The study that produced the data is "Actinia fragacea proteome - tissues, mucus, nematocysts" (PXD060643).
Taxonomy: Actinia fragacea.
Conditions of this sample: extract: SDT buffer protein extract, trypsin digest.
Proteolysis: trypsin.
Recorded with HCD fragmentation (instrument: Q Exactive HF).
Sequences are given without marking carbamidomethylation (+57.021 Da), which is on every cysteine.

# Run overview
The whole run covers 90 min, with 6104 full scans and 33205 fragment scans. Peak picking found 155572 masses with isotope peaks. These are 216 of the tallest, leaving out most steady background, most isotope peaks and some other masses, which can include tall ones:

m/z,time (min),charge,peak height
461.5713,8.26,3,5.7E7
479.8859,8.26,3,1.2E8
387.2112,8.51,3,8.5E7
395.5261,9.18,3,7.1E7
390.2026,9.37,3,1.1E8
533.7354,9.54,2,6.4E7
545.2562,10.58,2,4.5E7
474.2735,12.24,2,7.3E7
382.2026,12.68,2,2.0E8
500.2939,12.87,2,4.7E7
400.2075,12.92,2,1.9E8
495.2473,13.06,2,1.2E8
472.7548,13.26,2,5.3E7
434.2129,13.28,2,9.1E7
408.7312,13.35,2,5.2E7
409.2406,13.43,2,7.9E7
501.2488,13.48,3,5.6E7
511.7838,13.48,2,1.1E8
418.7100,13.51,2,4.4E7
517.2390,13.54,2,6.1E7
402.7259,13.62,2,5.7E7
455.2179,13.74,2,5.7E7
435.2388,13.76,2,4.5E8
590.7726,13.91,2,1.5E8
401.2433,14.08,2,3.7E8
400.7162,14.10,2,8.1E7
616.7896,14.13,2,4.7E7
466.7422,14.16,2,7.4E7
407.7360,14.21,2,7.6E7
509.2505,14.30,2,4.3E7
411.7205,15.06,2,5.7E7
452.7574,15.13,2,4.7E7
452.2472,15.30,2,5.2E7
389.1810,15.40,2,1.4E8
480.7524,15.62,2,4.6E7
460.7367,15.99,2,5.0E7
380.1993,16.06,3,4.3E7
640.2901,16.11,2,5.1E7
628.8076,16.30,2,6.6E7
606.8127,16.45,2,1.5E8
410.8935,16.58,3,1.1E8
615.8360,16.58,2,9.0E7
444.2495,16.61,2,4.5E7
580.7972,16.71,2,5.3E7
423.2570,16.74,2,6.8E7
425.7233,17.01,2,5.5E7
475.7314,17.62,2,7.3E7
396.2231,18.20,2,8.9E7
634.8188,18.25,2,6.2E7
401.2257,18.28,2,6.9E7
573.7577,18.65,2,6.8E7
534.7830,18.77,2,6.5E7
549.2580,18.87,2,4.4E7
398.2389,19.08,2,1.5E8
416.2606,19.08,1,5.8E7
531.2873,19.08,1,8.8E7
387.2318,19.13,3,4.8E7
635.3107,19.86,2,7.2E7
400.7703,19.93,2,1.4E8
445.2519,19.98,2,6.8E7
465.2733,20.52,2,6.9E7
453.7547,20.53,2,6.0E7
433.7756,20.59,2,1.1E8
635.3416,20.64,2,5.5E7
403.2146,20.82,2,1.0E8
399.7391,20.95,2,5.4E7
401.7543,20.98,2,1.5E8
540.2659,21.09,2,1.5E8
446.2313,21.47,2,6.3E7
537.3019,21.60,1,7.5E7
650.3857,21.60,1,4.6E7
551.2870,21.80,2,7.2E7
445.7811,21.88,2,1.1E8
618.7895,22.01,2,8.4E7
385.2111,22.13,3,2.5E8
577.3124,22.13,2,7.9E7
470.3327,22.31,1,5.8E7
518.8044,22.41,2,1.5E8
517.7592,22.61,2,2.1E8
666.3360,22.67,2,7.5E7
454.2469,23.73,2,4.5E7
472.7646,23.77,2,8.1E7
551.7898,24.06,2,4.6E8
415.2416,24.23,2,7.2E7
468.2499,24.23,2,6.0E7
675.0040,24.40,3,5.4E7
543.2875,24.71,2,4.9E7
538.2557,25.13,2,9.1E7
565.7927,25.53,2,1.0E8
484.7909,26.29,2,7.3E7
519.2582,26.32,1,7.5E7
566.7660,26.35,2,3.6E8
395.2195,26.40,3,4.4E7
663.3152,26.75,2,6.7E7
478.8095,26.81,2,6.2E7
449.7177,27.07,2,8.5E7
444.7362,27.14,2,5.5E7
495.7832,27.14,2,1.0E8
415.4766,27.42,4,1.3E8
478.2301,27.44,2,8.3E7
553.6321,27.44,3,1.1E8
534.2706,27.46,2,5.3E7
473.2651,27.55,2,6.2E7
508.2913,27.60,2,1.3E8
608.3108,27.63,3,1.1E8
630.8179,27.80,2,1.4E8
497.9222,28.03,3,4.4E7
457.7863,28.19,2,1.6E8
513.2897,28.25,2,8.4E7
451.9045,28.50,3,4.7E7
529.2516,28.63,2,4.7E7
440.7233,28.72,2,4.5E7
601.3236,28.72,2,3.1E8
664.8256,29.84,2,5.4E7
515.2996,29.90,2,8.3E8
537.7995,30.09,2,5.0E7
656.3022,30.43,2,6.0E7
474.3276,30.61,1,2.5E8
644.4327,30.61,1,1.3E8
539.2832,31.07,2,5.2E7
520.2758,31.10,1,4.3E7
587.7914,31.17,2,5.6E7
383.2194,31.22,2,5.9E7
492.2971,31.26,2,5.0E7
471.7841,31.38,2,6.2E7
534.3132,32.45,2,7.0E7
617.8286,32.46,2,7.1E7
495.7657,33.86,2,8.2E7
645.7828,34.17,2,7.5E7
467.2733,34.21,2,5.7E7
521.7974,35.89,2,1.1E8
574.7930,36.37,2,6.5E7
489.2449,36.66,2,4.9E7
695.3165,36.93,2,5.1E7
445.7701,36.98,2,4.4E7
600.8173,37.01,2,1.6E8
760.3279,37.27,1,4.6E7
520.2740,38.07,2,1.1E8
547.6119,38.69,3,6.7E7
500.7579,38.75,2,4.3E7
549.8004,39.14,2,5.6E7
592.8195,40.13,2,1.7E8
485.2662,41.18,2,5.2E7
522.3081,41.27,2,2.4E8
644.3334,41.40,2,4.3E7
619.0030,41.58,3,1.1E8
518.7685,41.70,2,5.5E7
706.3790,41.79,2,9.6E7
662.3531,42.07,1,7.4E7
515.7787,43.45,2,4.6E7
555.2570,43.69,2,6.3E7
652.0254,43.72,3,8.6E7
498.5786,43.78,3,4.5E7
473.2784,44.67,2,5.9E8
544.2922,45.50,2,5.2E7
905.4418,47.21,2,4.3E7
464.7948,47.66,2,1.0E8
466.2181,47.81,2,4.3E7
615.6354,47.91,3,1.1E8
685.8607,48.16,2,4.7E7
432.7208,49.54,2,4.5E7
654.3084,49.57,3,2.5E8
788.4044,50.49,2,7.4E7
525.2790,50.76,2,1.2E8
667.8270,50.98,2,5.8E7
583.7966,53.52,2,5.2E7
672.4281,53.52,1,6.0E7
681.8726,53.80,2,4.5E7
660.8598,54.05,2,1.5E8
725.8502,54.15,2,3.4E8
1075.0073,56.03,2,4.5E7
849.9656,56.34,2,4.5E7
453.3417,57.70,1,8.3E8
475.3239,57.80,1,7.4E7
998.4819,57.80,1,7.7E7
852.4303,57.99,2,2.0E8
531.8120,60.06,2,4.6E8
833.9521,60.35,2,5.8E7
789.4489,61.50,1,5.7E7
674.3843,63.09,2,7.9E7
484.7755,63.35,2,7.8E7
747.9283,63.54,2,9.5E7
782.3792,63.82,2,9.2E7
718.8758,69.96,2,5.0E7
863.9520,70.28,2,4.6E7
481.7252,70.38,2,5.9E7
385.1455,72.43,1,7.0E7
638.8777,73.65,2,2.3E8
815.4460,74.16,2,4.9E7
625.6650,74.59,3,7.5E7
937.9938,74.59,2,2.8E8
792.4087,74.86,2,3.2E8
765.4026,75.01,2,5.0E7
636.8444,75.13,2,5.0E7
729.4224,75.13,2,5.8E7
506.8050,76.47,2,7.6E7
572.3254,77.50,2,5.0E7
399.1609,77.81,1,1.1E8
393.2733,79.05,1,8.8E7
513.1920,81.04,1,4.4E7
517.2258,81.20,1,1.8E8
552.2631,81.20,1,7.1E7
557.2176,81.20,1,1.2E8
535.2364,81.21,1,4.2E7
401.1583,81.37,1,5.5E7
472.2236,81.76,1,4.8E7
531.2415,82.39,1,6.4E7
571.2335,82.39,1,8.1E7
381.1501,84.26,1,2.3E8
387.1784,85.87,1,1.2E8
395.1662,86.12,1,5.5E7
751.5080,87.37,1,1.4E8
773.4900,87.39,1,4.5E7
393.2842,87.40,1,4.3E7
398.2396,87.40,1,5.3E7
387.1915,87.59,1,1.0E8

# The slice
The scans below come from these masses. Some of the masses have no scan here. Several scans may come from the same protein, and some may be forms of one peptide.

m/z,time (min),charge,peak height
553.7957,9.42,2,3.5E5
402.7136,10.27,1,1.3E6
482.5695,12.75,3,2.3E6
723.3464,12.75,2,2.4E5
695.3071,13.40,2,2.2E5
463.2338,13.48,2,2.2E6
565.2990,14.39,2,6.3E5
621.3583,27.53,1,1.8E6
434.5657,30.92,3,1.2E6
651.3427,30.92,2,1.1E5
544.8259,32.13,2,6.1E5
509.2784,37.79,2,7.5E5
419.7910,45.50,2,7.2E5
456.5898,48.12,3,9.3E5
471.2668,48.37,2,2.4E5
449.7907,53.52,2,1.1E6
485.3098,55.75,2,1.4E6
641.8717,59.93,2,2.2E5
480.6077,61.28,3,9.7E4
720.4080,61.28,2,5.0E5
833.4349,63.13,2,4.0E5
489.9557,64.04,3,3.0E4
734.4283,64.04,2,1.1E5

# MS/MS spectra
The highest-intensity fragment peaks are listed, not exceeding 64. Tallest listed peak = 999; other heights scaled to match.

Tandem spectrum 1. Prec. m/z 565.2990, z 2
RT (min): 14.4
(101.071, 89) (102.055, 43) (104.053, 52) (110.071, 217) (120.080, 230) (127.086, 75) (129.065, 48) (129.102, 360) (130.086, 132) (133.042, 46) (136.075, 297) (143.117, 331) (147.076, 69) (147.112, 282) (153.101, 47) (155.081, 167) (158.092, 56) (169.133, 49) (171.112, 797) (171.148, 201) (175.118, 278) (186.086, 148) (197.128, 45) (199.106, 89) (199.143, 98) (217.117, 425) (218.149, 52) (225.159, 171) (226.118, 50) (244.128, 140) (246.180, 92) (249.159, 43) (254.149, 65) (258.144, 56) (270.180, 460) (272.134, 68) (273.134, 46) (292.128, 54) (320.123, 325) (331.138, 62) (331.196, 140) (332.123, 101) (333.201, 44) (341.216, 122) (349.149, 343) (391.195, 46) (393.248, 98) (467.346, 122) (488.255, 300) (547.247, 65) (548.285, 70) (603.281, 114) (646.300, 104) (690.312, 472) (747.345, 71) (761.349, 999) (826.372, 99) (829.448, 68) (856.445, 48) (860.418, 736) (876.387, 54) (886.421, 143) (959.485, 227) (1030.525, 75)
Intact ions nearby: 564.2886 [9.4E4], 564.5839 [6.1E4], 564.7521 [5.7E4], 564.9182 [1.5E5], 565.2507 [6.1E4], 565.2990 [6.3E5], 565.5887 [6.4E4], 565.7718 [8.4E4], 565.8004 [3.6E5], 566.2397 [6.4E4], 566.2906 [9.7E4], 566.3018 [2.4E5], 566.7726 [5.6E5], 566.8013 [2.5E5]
Peptide matches:
1. VAVVASDQNAR (0.99)
Ion assignments: 101.071: imm(Q); 143.117: a2; 153.101: b2-H2O; 158.092: y1-NH3; 171.112: b2; 171.148: int. VV-CO; 175.118: y1; 186.086: int. NA; 199.143: int. VV; 258.144: int. VAS; 270.180: b3; 341.216: int. AVVA; 488.255: y4; 603.281: y5; 690.312: y6; 761.349: y7; 860.418: y8; 959.485: y9; 1030.525: y10

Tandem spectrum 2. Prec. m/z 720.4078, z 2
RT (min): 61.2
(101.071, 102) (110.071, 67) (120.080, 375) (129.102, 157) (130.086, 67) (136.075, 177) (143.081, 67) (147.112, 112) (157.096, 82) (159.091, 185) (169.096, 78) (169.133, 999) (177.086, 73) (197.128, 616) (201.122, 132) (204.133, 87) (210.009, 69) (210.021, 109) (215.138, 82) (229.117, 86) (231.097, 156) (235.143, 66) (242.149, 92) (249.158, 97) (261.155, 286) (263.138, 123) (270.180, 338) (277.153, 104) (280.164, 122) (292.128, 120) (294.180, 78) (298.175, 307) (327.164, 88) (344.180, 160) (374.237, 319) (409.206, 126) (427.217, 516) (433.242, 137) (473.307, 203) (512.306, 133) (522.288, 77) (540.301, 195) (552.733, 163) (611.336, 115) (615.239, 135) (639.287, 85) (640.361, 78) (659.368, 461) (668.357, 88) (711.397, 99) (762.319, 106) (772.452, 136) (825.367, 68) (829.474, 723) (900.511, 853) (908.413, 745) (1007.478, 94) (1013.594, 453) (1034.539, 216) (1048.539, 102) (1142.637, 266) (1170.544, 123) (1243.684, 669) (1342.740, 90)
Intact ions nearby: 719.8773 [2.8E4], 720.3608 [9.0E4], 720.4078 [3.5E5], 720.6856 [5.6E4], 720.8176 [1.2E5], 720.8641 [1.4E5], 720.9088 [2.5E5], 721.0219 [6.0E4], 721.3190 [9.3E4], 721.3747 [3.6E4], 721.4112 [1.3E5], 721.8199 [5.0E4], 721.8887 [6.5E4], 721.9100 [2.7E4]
Peptide matches:
1. PVTELAGIGEVLGGK (0.99)
Ion assignments: 129.102: y1-H2O; 130.086: y1-NH3; 147.112: y1; 169.133: a2; 197.128: b2; 201.122: int. VT; 204.133: y2; 229.117: int. EV; 231.097: int. TE; 242.149: int. LAG; 261.155: y3; 270.180: a3; 280.164: b3-H2O; 298.175: b3; 344.180: int. TEL; 374.237: y4; 409.206: b4-H2O; 427.217: b4; 473.307: y5; 512.306: a5; 522.288: b5-H2O; 540.301: b5; 611.336: b6; 640.361: a7; 659.368: y7; 668.357: b7; 711.397: parent-H2O^2+; 772.452: y8; 829.474: y9; 900.511: y10; 1013.594: y11; 1142.637: y12; 1243.684: y13; 1342.740: y14

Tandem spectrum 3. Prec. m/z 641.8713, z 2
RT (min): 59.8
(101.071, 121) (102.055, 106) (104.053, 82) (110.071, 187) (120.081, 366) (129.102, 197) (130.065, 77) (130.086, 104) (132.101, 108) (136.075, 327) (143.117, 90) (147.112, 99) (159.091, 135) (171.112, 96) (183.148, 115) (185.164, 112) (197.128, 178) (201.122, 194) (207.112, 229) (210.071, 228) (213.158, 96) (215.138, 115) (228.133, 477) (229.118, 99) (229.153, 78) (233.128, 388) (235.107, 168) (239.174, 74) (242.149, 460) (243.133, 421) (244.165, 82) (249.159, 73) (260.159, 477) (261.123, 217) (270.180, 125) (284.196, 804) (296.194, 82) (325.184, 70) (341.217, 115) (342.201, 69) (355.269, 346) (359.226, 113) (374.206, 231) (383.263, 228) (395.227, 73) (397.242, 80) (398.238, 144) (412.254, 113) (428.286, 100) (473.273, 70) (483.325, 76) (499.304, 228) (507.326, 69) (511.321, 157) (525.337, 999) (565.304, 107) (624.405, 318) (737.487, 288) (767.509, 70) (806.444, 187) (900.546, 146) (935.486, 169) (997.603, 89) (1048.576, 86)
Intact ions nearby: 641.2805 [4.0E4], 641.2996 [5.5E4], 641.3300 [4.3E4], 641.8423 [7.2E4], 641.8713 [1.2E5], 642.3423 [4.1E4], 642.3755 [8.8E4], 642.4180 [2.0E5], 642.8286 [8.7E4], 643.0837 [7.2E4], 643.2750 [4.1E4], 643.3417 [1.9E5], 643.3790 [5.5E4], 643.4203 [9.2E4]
Peptide matches:
1. GDLPYLVPPIAK (0.99)
Ion assignments: 129.102: y1-H2O; 130.086: y1-NH3; 136.075: imm(Y); 147.112: y1; 201.122: y2-NH3; 374.206: int. LPY; 428.286: y4; 473.273: int. PYLV; 499.304: y9^2+; 525.337: y5; 624.405: y6; 737.487: y7; 900.546: y8; 997.603: y9

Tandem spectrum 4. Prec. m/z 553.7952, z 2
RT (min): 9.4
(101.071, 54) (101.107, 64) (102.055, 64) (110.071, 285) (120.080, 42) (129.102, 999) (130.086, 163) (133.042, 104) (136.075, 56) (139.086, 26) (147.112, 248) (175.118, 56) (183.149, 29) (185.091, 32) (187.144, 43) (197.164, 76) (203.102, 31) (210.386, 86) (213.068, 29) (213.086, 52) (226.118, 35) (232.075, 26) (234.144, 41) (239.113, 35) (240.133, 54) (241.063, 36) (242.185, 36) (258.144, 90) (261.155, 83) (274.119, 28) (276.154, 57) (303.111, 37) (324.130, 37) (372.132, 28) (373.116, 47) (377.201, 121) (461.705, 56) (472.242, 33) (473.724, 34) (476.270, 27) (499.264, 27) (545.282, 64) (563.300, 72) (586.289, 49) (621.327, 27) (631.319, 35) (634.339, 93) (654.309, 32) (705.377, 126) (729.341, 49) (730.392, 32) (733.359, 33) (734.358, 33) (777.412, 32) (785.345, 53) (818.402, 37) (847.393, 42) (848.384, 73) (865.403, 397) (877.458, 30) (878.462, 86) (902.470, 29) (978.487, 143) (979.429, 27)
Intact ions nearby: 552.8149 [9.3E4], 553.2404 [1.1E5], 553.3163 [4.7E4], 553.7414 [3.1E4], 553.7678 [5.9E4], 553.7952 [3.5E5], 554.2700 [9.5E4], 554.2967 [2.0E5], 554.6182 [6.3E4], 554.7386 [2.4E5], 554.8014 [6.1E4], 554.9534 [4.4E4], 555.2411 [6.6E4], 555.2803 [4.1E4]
Peptide matches:
1. KICAASVTEK (0.99)
Ion assignments: 101.107: a1; 102.055: imm(E); 129.102: y1-H2O; 130.086: y1-NH3; 133.042: imm(C(cam)); 147.112: y1; 242.185: b2; 258.144: y2-H2O; 276.154: y2; 303.111: int. CAA; 377.201: y3; 476.270: y4; 545.282: parent-NH3^2+; 563.300: y5; 631.319: b6; 634.339: y6; 705.377: y7; 730.392: b7; 847.393: y8-H2O; 848.384: y8-NH3; 865.403: y8; 978.487: y9

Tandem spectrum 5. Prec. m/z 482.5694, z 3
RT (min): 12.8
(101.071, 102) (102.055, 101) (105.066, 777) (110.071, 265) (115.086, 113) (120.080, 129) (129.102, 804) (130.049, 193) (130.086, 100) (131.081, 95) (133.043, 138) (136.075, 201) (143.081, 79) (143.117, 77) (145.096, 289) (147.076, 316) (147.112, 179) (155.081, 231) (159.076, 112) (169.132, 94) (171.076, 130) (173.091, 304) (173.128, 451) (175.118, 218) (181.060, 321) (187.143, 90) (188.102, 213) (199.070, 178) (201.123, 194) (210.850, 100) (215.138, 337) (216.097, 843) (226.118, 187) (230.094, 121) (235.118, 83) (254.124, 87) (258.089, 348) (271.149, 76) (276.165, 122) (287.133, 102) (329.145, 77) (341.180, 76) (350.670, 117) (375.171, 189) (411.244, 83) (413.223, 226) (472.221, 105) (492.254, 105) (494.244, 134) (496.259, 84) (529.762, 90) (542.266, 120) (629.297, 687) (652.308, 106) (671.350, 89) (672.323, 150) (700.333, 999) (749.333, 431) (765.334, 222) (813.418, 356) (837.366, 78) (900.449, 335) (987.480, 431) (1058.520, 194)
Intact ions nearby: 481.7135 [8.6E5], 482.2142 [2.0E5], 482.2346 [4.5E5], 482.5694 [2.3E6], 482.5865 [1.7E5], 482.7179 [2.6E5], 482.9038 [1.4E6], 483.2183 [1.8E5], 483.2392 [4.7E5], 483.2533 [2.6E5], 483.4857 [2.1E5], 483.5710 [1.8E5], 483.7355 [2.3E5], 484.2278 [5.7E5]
Peptide matches:
1. SQATASSLASEHTR (0.99)
Ion assignments: 101.071: imm(Q); 102.055: imm(E); 110.071: imm(H); 175.118: y1; 188.102: a2; 199.070: b2-NH3; 216.097: b2; 276.165: y2; 287.133: b3; 350.670: y6^2+; 413.223: y3; 494.244: y9^2+; 529.762: y10^2+; 542.266: y4; 629.297: y5; 700.333: y6; 813.418: y7; 900.449: y8; 987.480: y9; 1058.520: y10

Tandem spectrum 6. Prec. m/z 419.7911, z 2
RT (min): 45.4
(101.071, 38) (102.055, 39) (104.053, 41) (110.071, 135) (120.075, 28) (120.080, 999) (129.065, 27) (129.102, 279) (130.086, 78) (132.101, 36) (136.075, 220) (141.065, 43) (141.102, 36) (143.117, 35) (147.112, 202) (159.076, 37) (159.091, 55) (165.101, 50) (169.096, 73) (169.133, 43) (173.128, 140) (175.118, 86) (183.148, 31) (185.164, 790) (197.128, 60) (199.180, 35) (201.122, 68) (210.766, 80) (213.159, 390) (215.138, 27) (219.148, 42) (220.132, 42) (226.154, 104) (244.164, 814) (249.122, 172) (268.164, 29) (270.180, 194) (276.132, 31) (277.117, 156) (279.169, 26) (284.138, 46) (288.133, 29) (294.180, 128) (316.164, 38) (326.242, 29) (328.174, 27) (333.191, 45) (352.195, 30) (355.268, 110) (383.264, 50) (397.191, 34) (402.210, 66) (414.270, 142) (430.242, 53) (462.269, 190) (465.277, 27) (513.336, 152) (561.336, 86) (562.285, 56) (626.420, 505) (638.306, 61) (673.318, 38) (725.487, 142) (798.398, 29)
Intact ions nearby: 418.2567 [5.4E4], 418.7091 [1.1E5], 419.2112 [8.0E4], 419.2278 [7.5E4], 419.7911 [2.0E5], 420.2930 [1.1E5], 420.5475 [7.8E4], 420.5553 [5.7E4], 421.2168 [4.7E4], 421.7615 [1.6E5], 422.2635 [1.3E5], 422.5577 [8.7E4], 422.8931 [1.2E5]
Peptide matches:
1. IVLVGLPK (0.99)
Ion assignments: 129.102: y1-H2O; 130.086: y1-NH3; 147.112: y1; 185.164: a2; 213.159: b2; 226.154: y2-H2O; 244.164: y2; 268.164: int. GLP; 270.180: int. LVG; 326.242: b3; 383.264: int. LVGL; 414.270: y4; 513.336: y5; 626.420: y6; 725.487: y7

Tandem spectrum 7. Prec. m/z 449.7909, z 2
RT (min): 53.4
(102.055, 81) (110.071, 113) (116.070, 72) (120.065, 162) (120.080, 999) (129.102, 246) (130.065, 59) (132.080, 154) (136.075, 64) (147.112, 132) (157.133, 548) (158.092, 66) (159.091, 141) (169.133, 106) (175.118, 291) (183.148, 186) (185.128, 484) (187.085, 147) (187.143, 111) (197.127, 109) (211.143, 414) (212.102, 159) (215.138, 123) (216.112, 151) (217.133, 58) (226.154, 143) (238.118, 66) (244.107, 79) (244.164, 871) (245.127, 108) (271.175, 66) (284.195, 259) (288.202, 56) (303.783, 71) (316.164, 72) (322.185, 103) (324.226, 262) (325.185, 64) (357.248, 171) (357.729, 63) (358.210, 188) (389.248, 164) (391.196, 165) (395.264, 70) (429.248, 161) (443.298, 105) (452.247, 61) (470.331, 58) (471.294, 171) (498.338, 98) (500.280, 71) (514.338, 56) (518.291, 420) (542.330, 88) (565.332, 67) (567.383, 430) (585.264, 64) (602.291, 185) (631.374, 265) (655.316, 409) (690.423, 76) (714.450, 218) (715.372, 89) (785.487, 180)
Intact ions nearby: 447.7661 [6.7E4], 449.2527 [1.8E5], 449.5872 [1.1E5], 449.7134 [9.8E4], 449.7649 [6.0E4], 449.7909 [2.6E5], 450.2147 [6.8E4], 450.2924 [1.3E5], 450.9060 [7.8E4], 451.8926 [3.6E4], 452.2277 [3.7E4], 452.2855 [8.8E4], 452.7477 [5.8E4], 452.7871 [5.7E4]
Peptide matches:
1. IAFPIIPK (0.99)
Ion assignments: 120.080: imm(F); 129.102: y1-H2O; 147.112: y1; 157.133: a2; 183.148: int. PI-CO; 185.128: b2; 211.143: int. PI; 217.133: int. FP-CO; 226.154: y2-H2O; 244.164: y2; 245.127: int. FP; 284.195: y5^2+; 316.164: int. AFP; 324.226: int. PII; 357.248: y3; 357.729: y6^2+; 358.210: int. FPI; 429.248: b4; 470.331: y4; 471.294: int. FPII; 514.338: a5; 542.330: b5; 567.383: y5; 714.450: y6; 785.487: y7

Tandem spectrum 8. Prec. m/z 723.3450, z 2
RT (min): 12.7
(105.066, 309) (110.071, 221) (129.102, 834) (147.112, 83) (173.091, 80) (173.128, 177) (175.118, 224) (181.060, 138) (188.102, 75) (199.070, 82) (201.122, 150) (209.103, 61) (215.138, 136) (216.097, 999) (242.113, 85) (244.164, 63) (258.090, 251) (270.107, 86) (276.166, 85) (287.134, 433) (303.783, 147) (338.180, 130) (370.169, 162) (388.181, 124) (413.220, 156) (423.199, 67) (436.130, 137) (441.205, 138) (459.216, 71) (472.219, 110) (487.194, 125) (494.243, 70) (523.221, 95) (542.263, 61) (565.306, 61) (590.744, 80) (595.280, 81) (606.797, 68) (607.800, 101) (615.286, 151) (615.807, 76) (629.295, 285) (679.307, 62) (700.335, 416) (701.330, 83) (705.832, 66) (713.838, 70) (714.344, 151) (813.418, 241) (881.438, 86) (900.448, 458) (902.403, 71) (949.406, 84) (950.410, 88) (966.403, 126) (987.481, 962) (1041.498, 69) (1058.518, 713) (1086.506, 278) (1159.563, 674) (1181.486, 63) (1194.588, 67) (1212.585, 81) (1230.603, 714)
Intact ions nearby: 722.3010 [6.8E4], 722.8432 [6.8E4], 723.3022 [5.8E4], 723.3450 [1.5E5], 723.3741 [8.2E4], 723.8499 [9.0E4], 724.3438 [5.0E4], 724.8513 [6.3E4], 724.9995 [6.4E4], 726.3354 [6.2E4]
The same neutral mass as scan 5, in a different charge state and at about the same time. Recurring here: scan 5's y4, y5, y6, y7, y8, y9, y9^2+ and y10.
Peptide matches:
1. SQATASSLASEHTR (0.90)
Ion assignments: 110.071: imm(H); 173.091: int. AT; 173.128: int. SL-CO; 175.118: y1; 188.102: a2; 199.070: b2-NH3; 201.122: int. SL; 216.097: b2; 270.107: b3-NH3; 276.166: y2; 287.134: b3; 370.169: b4-H2O; 388.181: b4; 413.220: y3; 441.205: b5-H2O; 459.216: b5; 494.243: y9^2+; 542.263: y4; 606.797: y12-H2O^2+; 615.807: y12^2+; 629.295: y5; 700.335: y6; 714.344: parent-H2O^2+; 813.418: y7; 900.448: y8; 987.481: y9; 1041.498: y10-NH3; 1058.518: y10; 1159.563: y11; 1212.585: y12-H2O; 1230.603: y12

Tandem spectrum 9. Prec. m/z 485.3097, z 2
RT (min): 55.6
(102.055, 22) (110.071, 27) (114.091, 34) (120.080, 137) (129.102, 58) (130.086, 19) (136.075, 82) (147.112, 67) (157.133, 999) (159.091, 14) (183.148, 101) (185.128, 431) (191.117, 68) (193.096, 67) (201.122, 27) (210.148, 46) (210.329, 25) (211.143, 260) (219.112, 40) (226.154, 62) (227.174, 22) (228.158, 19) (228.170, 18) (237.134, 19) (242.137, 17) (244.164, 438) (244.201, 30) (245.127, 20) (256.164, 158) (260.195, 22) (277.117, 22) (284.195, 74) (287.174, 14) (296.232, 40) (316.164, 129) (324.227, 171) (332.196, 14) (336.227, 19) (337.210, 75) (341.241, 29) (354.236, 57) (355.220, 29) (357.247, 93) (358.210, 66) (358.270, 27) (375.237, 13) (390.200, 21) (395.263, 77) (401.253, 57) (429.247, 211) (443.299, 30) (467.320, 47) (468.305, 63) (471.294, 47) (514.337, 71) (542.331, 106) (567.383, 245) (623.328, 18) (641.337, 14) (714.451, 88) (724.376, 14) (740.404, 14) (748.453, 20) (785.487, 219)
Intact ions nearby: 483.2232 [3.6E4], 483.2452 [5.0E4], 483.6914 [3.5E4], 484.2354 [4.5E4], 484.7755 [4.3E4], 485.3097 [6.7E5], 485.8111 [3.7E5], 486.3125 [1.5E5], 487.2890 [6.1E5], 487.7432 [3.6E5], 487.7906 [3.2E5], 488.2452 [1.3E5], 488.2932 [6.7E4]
Compared with scan 7, this peptide measures about 71.04 Da heavier. The peaks in common include scan 7's y1, y2, y3, y5, y5^2+, y6 and y7. Moved by the same mass: that scan's b2 to 256.164 (b3 here).
Peptide matches:
1. AIAFPIIPK (0.99)
Ion assignments: 120.080: imm(F); 129.102: y1-H2O; 130.086: y1-NH3; 147.112: y1; 157.133: a2; 183.148: int. PI-CO; 185.128: b2; 191.117: int. AF-CO; 211.143: int. PI; 219.112: int. AF; 226.154: y2-H2O; 227.174: int. II; 228.170: a3; 244.164: y2; 245.127: int. FP; 256.164: b3; 284.195: y5^2+; 316.164: int. AFP; 324.227: int. PII; 332.196: int. IAF; 357.247: y3; 358.210: int. FPI; 429.247: int. IAFP; 471.294: int. FPII; 567.383: y5; 714.451: y6; 785.487: y7

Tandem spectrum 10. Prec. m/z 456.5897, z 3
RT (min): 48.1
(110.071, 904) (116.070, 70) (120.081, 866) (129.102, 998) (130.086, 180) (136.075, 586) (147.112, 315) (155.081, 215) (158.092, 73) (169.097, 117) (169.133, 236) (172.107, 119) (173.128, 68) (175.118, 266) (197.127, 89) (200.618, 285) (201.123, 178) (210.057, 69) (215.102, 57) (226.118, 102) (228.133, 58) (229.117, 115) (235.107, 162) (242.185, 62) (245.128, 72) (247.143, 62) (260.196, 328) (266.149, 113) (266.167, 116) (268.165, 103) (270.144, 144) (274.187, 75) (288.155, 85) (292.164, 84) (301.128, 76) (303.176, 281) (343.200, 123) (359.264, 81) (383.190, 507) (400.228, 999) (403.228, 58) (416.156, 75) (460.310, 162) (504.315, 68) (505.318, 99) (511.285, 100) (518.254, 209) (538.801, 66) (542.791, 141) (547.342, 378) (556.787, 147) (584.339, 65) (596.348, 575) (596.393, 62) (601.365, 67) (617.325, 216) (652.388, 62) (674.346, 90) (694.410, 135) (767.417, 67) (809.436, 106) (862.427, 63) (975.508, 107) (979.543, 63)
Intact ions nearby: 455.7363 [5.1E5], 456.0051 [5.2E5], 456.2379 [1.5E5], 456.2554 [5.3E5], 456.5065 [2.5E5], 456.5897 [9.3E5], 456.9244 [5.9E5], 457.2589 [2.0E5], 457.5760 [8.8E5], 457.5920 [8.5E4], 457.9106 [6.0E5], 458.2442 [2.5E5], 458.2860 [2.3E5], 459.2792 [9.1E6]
Peptide matches:
1. YKPGLDFSTVLK (0.99)
Ion assignments: 120.081: imm(F); 129.102: y1-H2O; 130.086: y1-NH3; 136.075: imm(Y); 147.112: y1; 242.185: y2-H2O; 260.196: y2; 268.165: int. PGL; 270.144: int. STV-H2O; 288.155: int. STV; 292.164: b2; 359.264: y3; 383.190: int. PGLD; 460.310: y4; 538.801: y10^2+; 547.342: y5; 674.346: b6; 694.410: y6; 809.436: y7; 979.543: y9

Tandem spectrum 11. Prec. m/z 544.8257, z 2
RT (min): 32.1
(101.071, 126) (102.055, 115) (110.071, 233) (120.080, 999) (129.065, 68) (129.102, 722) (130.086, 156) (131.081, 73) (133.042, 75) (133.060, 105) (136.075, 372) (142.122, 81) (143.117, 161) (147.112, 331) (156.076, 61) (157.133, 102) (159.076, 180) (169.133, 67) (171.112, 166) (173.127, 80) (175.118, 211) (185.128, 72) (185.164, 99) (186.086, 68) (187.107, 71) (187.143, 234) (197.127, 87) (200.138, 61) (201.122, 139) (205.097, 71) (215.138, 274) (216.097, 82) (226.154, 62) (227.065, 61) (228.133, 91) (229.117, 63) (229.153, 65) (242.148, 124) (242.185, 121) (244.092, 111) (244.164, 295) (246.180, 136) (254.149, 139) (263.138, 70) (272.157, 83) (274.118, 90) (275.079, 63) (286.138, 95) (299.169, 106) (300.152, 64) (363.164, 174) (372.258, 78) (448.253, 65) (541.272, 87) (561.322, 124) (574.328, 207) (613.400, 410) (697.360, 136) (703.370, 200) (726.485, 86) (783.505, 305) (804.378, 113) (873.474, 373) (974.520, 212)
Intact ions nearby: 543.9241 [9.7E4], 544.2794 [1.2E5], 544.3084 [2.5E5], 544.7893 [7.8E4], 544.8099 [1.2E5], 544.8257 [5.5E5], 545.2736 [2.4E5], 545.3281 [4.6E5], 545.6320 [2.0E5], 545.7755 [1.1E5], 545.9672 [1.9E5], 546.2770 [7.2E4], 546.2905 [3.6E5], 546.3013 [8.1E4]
Peptide matches:
1. TGFGIGALKPK (0.99)
Ion assignments: 120.080: imm(F); 129.102: y1-H2O; 130.086: y1-NH3; 131.081: a2; 147.112: y1; 159.076: b2; 226.154: y2-H2O; 228.133: int. GIG; 242.148: int. IGA; 244.164: y2; 299.169: int. GIGA; 363.164: b4; 372.258: y3; 613.400: y6; 726.485: y7; 783.505: y8

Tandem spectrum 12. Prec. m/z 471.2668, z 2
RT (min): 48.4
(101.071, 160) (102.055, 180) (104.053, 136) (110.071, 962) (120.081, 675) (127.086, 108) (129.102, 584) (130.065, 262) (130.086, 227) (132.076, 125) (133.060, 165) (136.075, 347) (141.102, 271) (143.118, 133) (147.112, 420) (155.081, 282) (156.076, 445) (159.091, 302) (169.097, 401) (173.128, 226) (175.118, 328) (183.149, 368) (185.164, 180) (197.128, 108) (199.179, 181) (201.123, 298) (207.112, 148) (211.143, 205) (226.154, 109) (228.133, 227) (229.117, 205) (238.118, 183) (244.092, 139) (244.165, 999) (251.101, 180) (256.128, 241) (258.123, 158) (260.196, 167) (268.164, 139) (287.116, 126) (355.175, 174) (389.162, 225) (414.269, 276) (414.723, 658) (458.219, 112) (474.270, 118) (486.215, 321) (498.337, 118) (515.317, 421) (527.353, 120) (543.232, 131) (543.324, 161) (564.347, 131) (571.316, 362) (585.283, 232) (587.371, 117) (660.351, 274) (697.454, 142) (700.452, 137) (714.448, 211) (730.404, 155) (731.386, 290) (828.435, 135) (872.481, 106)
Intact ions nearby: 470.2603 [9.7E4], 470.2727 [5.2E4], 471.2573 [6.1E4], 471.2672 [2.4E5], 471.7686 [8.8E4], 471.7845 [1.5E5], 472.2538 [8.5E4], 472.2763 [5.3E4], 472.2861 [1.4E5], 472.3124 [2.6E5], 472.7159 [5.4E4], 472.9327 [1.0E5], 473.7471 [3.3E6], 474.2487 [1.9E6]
Peptide matches:
1. LPAWMVPK (0.98)
Ion assignments: 104.053: imm(M); 129.102: y1-H2O; 130.086: y1-NH3; 147.112: y1; 159.091: imm(W); 183.149: a2; 211.143: b2; 226.154: y2-H2O; 244.165: y2; 355.175: int. PAW; 389.162: int. AWM; 414.723: y7^2+; 474.270: y4; 486.215: int. PAWM; 585.283: int. PAWMV; 660.351: y5; 731.386: y6; 828.435: y7

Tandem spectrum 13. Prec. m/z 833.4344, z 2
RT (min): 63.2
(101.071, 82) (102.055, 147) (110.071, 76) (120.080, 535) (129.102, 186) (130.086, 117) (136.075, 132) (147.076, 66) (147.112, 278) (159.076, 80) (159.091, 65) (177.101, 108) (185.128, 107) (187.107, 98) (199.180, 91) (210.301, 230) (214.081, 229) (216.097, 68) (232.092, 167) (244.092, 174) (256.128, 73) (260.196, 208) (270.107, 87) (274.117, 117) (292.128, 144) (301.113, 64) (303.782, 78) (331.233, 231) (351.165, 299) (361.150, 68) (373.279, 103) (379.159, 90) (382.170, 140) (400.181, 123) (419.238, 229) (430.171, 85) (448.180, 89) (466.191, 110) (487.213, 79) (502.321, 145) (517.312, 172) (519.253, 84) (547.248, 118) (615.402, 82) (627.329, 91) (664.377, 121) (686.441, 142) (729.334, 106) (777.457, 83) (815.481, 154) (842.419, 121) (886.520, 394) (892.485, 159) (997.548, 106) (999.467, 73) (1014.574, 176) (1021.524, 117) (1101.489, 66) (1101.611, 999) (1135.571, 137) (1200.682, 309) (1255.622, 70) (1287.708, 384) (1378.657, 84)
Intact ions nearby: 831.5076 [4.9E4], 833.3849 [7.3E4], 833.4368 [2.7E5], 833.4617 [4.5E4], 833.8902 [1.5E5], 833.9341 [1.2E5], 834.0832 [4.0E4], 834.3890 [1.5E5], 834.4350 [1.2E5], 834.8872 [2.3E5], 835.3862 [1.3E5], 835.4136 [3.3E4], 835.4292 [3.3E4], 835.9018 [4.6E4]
Peptide matches:
1. SSGFSVSQAEALELIK (0.99)
Ion assignments: 101.071: imm(Q); 102.055: imm(E); 120.080: imm(F); 129.102: y1-H2O; 130.086: y1-NH3; 147.076: a2; 147.112: y1; 185.128: int. AL; 187.107: int. SV; 214.081: b3-H2O; 216.097: int. SQ; 232.092: b3; 260.196: y2; 274.117: int. SGF-H2O; 292.128: int. SGF; 351.165: a4; 361.150: b4-H2O; 373.279: y3; 379.159: b4; 400.181: int. QAEA; 448.180: b5-H2O; 466.191: b5; 502.321: y4; 547.248: b6-H2O; 615.402: y5; 686.441: y6; 815.481: y7; 886.520: y8; 997.548: y9-NH3; 1014.574: y9; 1101.611: y10; 1200.682: y11; 1287.708: y12

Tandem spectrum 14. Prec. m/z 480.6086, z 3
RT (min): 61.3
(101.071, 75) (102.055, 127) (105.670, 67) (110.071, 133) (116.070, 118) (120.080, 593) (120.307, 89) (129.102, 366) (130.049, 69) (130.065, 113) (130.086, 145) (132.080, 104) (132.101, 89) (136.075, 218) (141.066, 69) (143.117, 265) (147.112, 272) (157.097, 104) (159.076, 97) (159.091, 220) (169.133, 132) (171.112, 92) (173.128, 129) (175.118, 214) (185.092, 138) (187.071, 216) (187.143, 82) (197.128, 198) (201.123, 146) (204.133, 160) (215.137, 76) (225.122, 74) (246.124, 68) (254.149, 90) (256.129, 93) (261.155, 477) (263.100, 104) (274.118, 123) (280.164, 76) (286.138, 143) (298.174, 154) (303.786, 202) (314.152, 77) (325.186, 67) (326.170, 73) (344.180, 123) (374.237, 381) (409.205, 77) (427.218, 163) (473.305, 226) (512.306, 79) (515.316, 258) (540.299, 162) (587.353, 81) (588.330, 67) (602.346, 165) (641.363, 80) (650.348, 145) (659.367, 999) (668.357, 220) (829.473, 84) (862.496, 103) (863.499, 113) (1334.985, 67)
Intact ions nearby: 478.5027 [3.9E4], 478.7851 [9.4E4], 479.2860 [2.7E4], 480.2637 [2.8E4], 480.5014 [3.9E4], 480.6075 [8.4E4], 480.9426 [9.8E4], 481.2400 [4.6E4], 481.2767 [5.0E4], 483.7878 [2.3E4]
The same neutral mass as scan 2, in a different charge state and at about the same time. Shared peaks include that scan's b7, y1, y2, y3, y4, y5, y7 and y9.
Peptide matches:
1. PVTELAGIGEVLGGK (0.99)
Ion assignments: 102.055: imm(E); 129.102: y1-H2O; 130.086: y1-NH3; 143.117: int. GI-CO; 147.112: y1; 159.076: int. GE-CO; 169.133: a2; 171.112: int. GI; 173.128: int. VT-CO; 187.071: int. GE; 197.128: b2; 201.123: int. VT; 204.133: y2; 261.155: y3; 280.164: b3-H2O; 286.138: int. GEV; 298.174: b3; 326.170: int. TEL-H2O; 344.180: int. TEL; 374.237: y4; 409.205: b4-H2O; 427.218: b4; 473.305: y5; 512.306: a5; 540.299: b5; 602.346: y6; 641.363: y7-H2O; 650.348: b7-H2O; 659.367: y7; 668.357: b7; 829.473: y9

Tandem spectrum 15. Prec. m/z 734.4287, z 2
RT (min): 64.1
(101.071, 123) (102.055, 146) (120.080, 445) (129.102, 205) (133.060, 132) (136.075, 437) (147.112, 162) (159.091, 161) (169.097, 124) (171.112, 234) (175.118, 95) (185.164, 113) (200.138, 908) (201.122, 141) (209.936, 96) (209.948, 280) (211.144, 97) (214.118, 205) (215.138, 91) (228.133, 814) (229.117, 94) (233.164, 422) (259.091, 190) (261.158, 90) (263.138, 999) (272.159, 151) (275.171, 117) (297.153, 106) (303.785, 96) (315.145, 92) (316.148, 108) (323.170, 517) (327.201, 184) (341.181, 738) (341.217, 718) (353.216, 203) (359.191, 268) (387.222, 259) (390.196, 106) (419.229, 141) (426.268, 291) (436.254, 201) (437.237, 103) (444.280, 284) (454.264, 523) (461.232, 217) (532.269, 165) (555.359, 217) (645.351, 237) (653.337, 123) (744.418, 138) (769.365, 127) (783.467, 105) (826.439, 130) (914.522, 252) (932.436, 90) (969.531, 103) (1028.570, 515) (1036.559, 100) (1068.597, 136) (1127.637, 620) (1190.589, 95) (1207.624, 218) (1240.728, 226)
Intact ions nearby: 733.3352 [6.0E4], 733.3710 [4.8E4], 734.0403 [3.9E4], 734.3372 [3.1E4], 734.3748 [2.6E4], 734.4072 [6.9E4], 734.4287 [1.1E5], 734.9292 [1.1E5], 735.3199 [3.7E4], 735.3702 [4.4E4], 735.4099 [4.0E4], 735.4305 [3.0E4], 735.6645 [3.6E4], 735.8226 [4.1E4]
Peptide matches:
1. NLIVNGLVLAADGAK (0.99)
Ion assignments: 129.102: y1-H2O; 147.112: y1; 200.138: a2; 201.122: y2-NH3; 228.133: b2; 275.171: y3; 327.201: int. IVN; 341.217: b3; 390.196: y4; 461.232: y5; 532.269: y6; 645.351: y7; 744.418: y8; 914.522: y10; 1028.570: y11; 1127.637: y12; 1240.728: y13

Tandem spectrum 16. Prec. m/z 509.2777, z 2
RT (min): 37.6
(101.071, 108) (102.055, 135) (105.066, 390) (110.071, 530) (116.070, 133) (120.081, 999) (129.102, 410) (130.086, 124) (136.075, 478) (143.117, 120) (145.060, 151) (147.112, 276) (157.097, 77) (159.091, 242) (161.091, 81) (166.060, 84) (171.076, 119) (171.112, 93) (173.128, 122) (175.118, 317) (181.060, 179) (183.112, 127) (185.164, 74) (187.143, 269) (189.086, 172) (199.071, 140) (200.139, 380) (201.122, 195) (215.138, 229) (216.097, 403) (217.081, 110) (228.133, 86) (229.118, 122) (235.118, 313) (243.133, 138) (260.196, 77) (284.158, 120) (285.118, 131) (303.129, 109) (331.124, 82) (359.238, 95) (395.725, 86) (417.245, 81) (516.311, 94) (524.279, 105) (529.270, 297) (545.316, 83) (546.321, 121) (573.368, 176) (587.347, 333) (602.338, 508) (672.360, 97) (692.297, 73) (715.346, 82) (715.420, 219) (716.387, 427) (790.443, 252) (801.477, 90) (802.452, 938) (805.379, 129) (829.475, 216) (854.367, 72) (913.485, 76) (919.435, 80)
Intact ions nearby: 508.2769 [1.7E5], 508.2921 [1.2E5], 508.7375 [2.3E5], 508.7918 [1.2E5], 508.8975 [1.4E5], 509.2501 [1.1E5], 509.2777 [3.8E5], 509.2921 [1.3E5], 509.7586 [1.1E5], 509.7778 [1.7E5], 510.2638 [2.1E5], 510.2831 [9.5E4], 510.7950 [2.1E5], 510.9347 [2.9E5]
Peptide matches:
1. SQSLGWIAR (0.99)
Ion assignments: 101.071: imm(Q); 159.091: imm(W); 175.118: y1; 199.071: b2-NH3; 216.097: b2; 285.118: b3-H2O; 303.129: b3; 359.238: y3; 545.316: y4; 602.338: y5; 715.420: y6; 802.452: y7; 913.485: y8-NH3

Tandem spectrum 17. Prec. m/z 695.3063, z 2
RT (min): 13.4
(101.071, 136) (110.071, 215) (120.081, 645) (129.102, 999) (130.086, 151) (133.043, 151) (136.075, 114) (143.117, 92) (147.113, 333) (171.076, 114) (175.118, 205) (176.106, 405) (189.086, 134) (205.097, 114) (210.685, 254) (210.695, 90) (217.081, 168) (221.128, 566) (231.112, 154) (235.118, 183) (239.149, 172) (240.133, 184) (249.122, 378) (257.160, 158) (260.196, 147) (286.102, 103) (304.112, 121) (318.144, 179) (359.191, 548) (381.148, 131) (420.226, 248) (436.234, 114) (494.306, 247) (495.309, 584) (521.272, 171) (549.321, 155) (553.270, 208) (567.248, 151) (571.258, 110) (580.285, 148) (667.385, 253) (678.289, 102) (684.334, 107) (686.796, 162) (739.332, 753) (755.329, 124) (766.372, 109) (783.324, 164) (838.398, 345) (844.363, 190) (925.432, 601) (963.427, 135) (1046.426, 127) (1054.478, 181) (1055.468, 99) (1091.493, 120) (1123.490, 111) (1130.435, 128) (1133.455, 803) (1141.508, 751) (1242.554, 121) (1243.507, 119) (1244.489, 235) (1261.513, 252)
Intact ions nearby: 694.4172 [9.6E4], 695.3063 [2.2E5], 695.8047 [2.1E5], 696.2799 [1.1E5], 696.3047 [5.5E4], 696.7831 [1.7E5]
Peptide matches:
1. KQSSDCYTCLK (0.99)
Ion assignments: 101.071: imm(Q); 129.102: y1-H2O; 130.086: y1-NH3; 133.043: imm(C(cam)); 136.075: imm(Y); 147.113: y1; 239.149: b2-H2O; 240.133: b2-NH3; 257.160: b2; 260.196: y2; 420.226: y3; 521.272: y4; 684.334: y5; 686.796: parent-NH3^2+; 844.363: y6; 1046.426: y8; 1130.435: b9; 1133.455: y9; 1243.507: b10; 1244.489: y10-NH3; 1261.513: y10

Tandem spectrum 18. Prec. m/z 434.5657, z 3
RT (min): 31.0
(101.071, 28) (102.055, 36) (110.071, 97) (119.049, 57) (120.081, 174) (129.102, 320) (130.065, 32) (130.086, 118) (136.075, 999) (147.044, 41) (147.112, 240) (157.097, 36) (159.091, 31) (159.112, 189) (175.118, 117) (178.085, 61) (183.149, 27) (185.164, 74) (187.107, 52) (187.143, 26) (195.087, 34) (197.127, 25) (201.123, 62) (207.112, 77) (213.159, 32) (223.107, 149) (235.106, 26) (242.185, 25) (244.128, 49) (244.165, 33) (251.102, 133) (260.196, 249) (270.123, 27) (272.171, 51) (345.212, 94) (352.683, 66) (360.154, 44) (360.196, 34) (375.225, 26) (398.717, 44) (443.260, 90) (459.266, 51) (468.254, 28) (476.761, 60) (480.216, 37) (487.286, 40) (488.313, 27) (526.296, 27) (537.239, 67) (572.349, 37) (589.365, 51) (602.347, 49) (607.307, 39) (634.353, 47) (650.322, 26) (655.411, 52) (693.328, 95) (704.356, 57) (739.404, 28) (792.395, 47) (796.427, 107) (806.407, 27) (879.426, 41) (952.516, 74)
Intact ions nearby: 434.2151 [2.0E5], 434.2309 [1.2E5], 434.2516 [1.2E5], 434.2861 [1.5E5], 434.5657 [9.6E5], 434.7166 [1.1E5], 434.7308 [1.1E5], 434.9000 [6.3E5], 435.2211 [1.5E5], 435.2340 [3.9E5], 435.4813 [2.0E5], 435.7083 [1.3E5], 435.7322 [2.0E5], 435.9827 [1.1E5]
Peptide matches:
1. YSVGVGHNIDLK (0.99)
Ion assignments: 110.071: imm(H); 129.102: y1-H2O; 130.086: y1-NH3; 136.075: imm(Y); 147.112: y1; 157.097: int. VG; 159.112: int. SV-CO; 187.107: int. SV; 195.087: int. GH; 223.107: a2; 242.185: y2-H2O; 244.128: int. SVG; 251.102: b2; 260.196: y2; 375.225: y3; 398.717: y7^2+; 468.254: y9-NH3^2+; 476.761: y9^2+; 480.216: int. HNID; 526.296: y10^2+; 602.347: y5; 739.404: y6; 796.427: y7; 952.516: y9

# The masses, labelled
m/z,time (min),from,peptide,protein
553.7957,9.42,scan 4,KICAASVTEK,Collagen alpha-4(VI) chain-like isoform X1 (A0A6P8I1Z3)
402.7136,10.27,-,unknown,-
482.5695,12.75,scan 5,SQATASSLASEHTR,Intraflagellar transport protein 74 homolog (A0A6P8HMR9)
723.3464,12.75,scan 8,SQATASSLASEHTR,Intraflagellar transport protein 74 homolog (A0A6P8HMR9)
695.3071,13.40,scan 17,KQSSDCYTCLK,Barrier-to-autointegration factor-like protein (A0A6P8HSL3)
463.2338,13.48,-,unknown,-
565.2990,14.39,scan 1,VAVVASDQNAR,Collagen alpha-4(VI) chain-like isoform X1 (A0A6P8I1Z3)
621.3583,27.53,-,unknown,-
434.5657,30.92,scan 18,YSVGVGHNIDLK,Collagen alpha-4(VI) chain-like isoform X1 (A0A6P8I1Z3)
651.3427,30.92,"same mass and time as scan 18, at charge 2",YSVGVGHNIDLK,Collagen alpha-4(VI) chain-like isoform X1 (A0A6P8I1Z3)
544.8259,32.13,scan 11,TGFGIGALKPK,CD109 antigen (A0A6P8I7L3)
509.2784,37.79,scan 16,SQSLGWIAR,CD109 antigen (A0A6P8I7L3)
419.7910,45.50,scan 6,IVLVGLPK,Uncharacterized protein LOC116308013 (A0A6P8J3J6)
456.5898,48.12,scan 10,YKPGLDFSTVLK,CD109 antigen (A0A6P8I7L3)
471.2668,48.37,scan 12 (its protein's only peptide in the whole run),LPAWMVPK,Aprataxin and PNK-like factor (A0A6P8IDZ6) (rests on one peptide)
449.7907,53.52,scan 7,IAFPIIPK,CD109 antigen (A0A6P8I7L3)
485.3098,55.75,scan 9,AIAFPIIPK,CD109 antigen (A0A6P8I7L3)
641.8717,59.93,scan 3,GDLPYLVPPIAK,Collagen alpha-4(VI) chain-like isoform X1 (A0A6P8I1Z3)
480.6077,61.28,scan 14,PVTELAGIGEVLGGK,Barrier-to-autointegration factor-like protein (A0A6P8HSL3)
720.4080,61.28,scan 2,PVTELAGIGEVLGGK,Barrier-to-autointegration factor-like protein (A0A6P8HSL3)
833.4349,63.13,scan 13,SSGFSVSQAEALELIK,Profilin (A0A6P8IC35)
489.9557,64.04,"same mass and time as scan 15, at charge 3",NLIVNGLVLAADGAK,"Isoleucine--tRNA ligase, cytoplasmic (A0A6P8GZZ4)"
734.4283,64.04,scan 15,NLIVNGLVLAADGAK,"Isoleucine--tRNA ligase, cytoplasmic (A0A6P8GZZ4)"

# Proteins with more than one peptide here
- Scans 1, 3, 4 and 18: 4 peptides of Collagen alpha-4(VI) chain-like isoform X1 (LOC116298306, A0A6P8I1Z3, Actinia tenebrosa). These scans cover residues 71-80, 432-442, 748-759 and 1233-1244 of its 1912 residues.
- Scans 2, 14 and 17: 2 peptides of Barrier-to-autointegration factor-like protein (LOC116294882, A0A6P8HSL3, Actinia tenebrosa). These scans cover residues 20-34 and 73-83 of its 90 residues.
- Scans 7, 9, 10, 11 and 16: 5 peptides of CD109 antigen (LOC116299474, A0A6P8I7L3, Actinia tenebrosa). These scans cover residues 356-367, 753-763, 844-852 and 1036-1044 of its 1492 residues.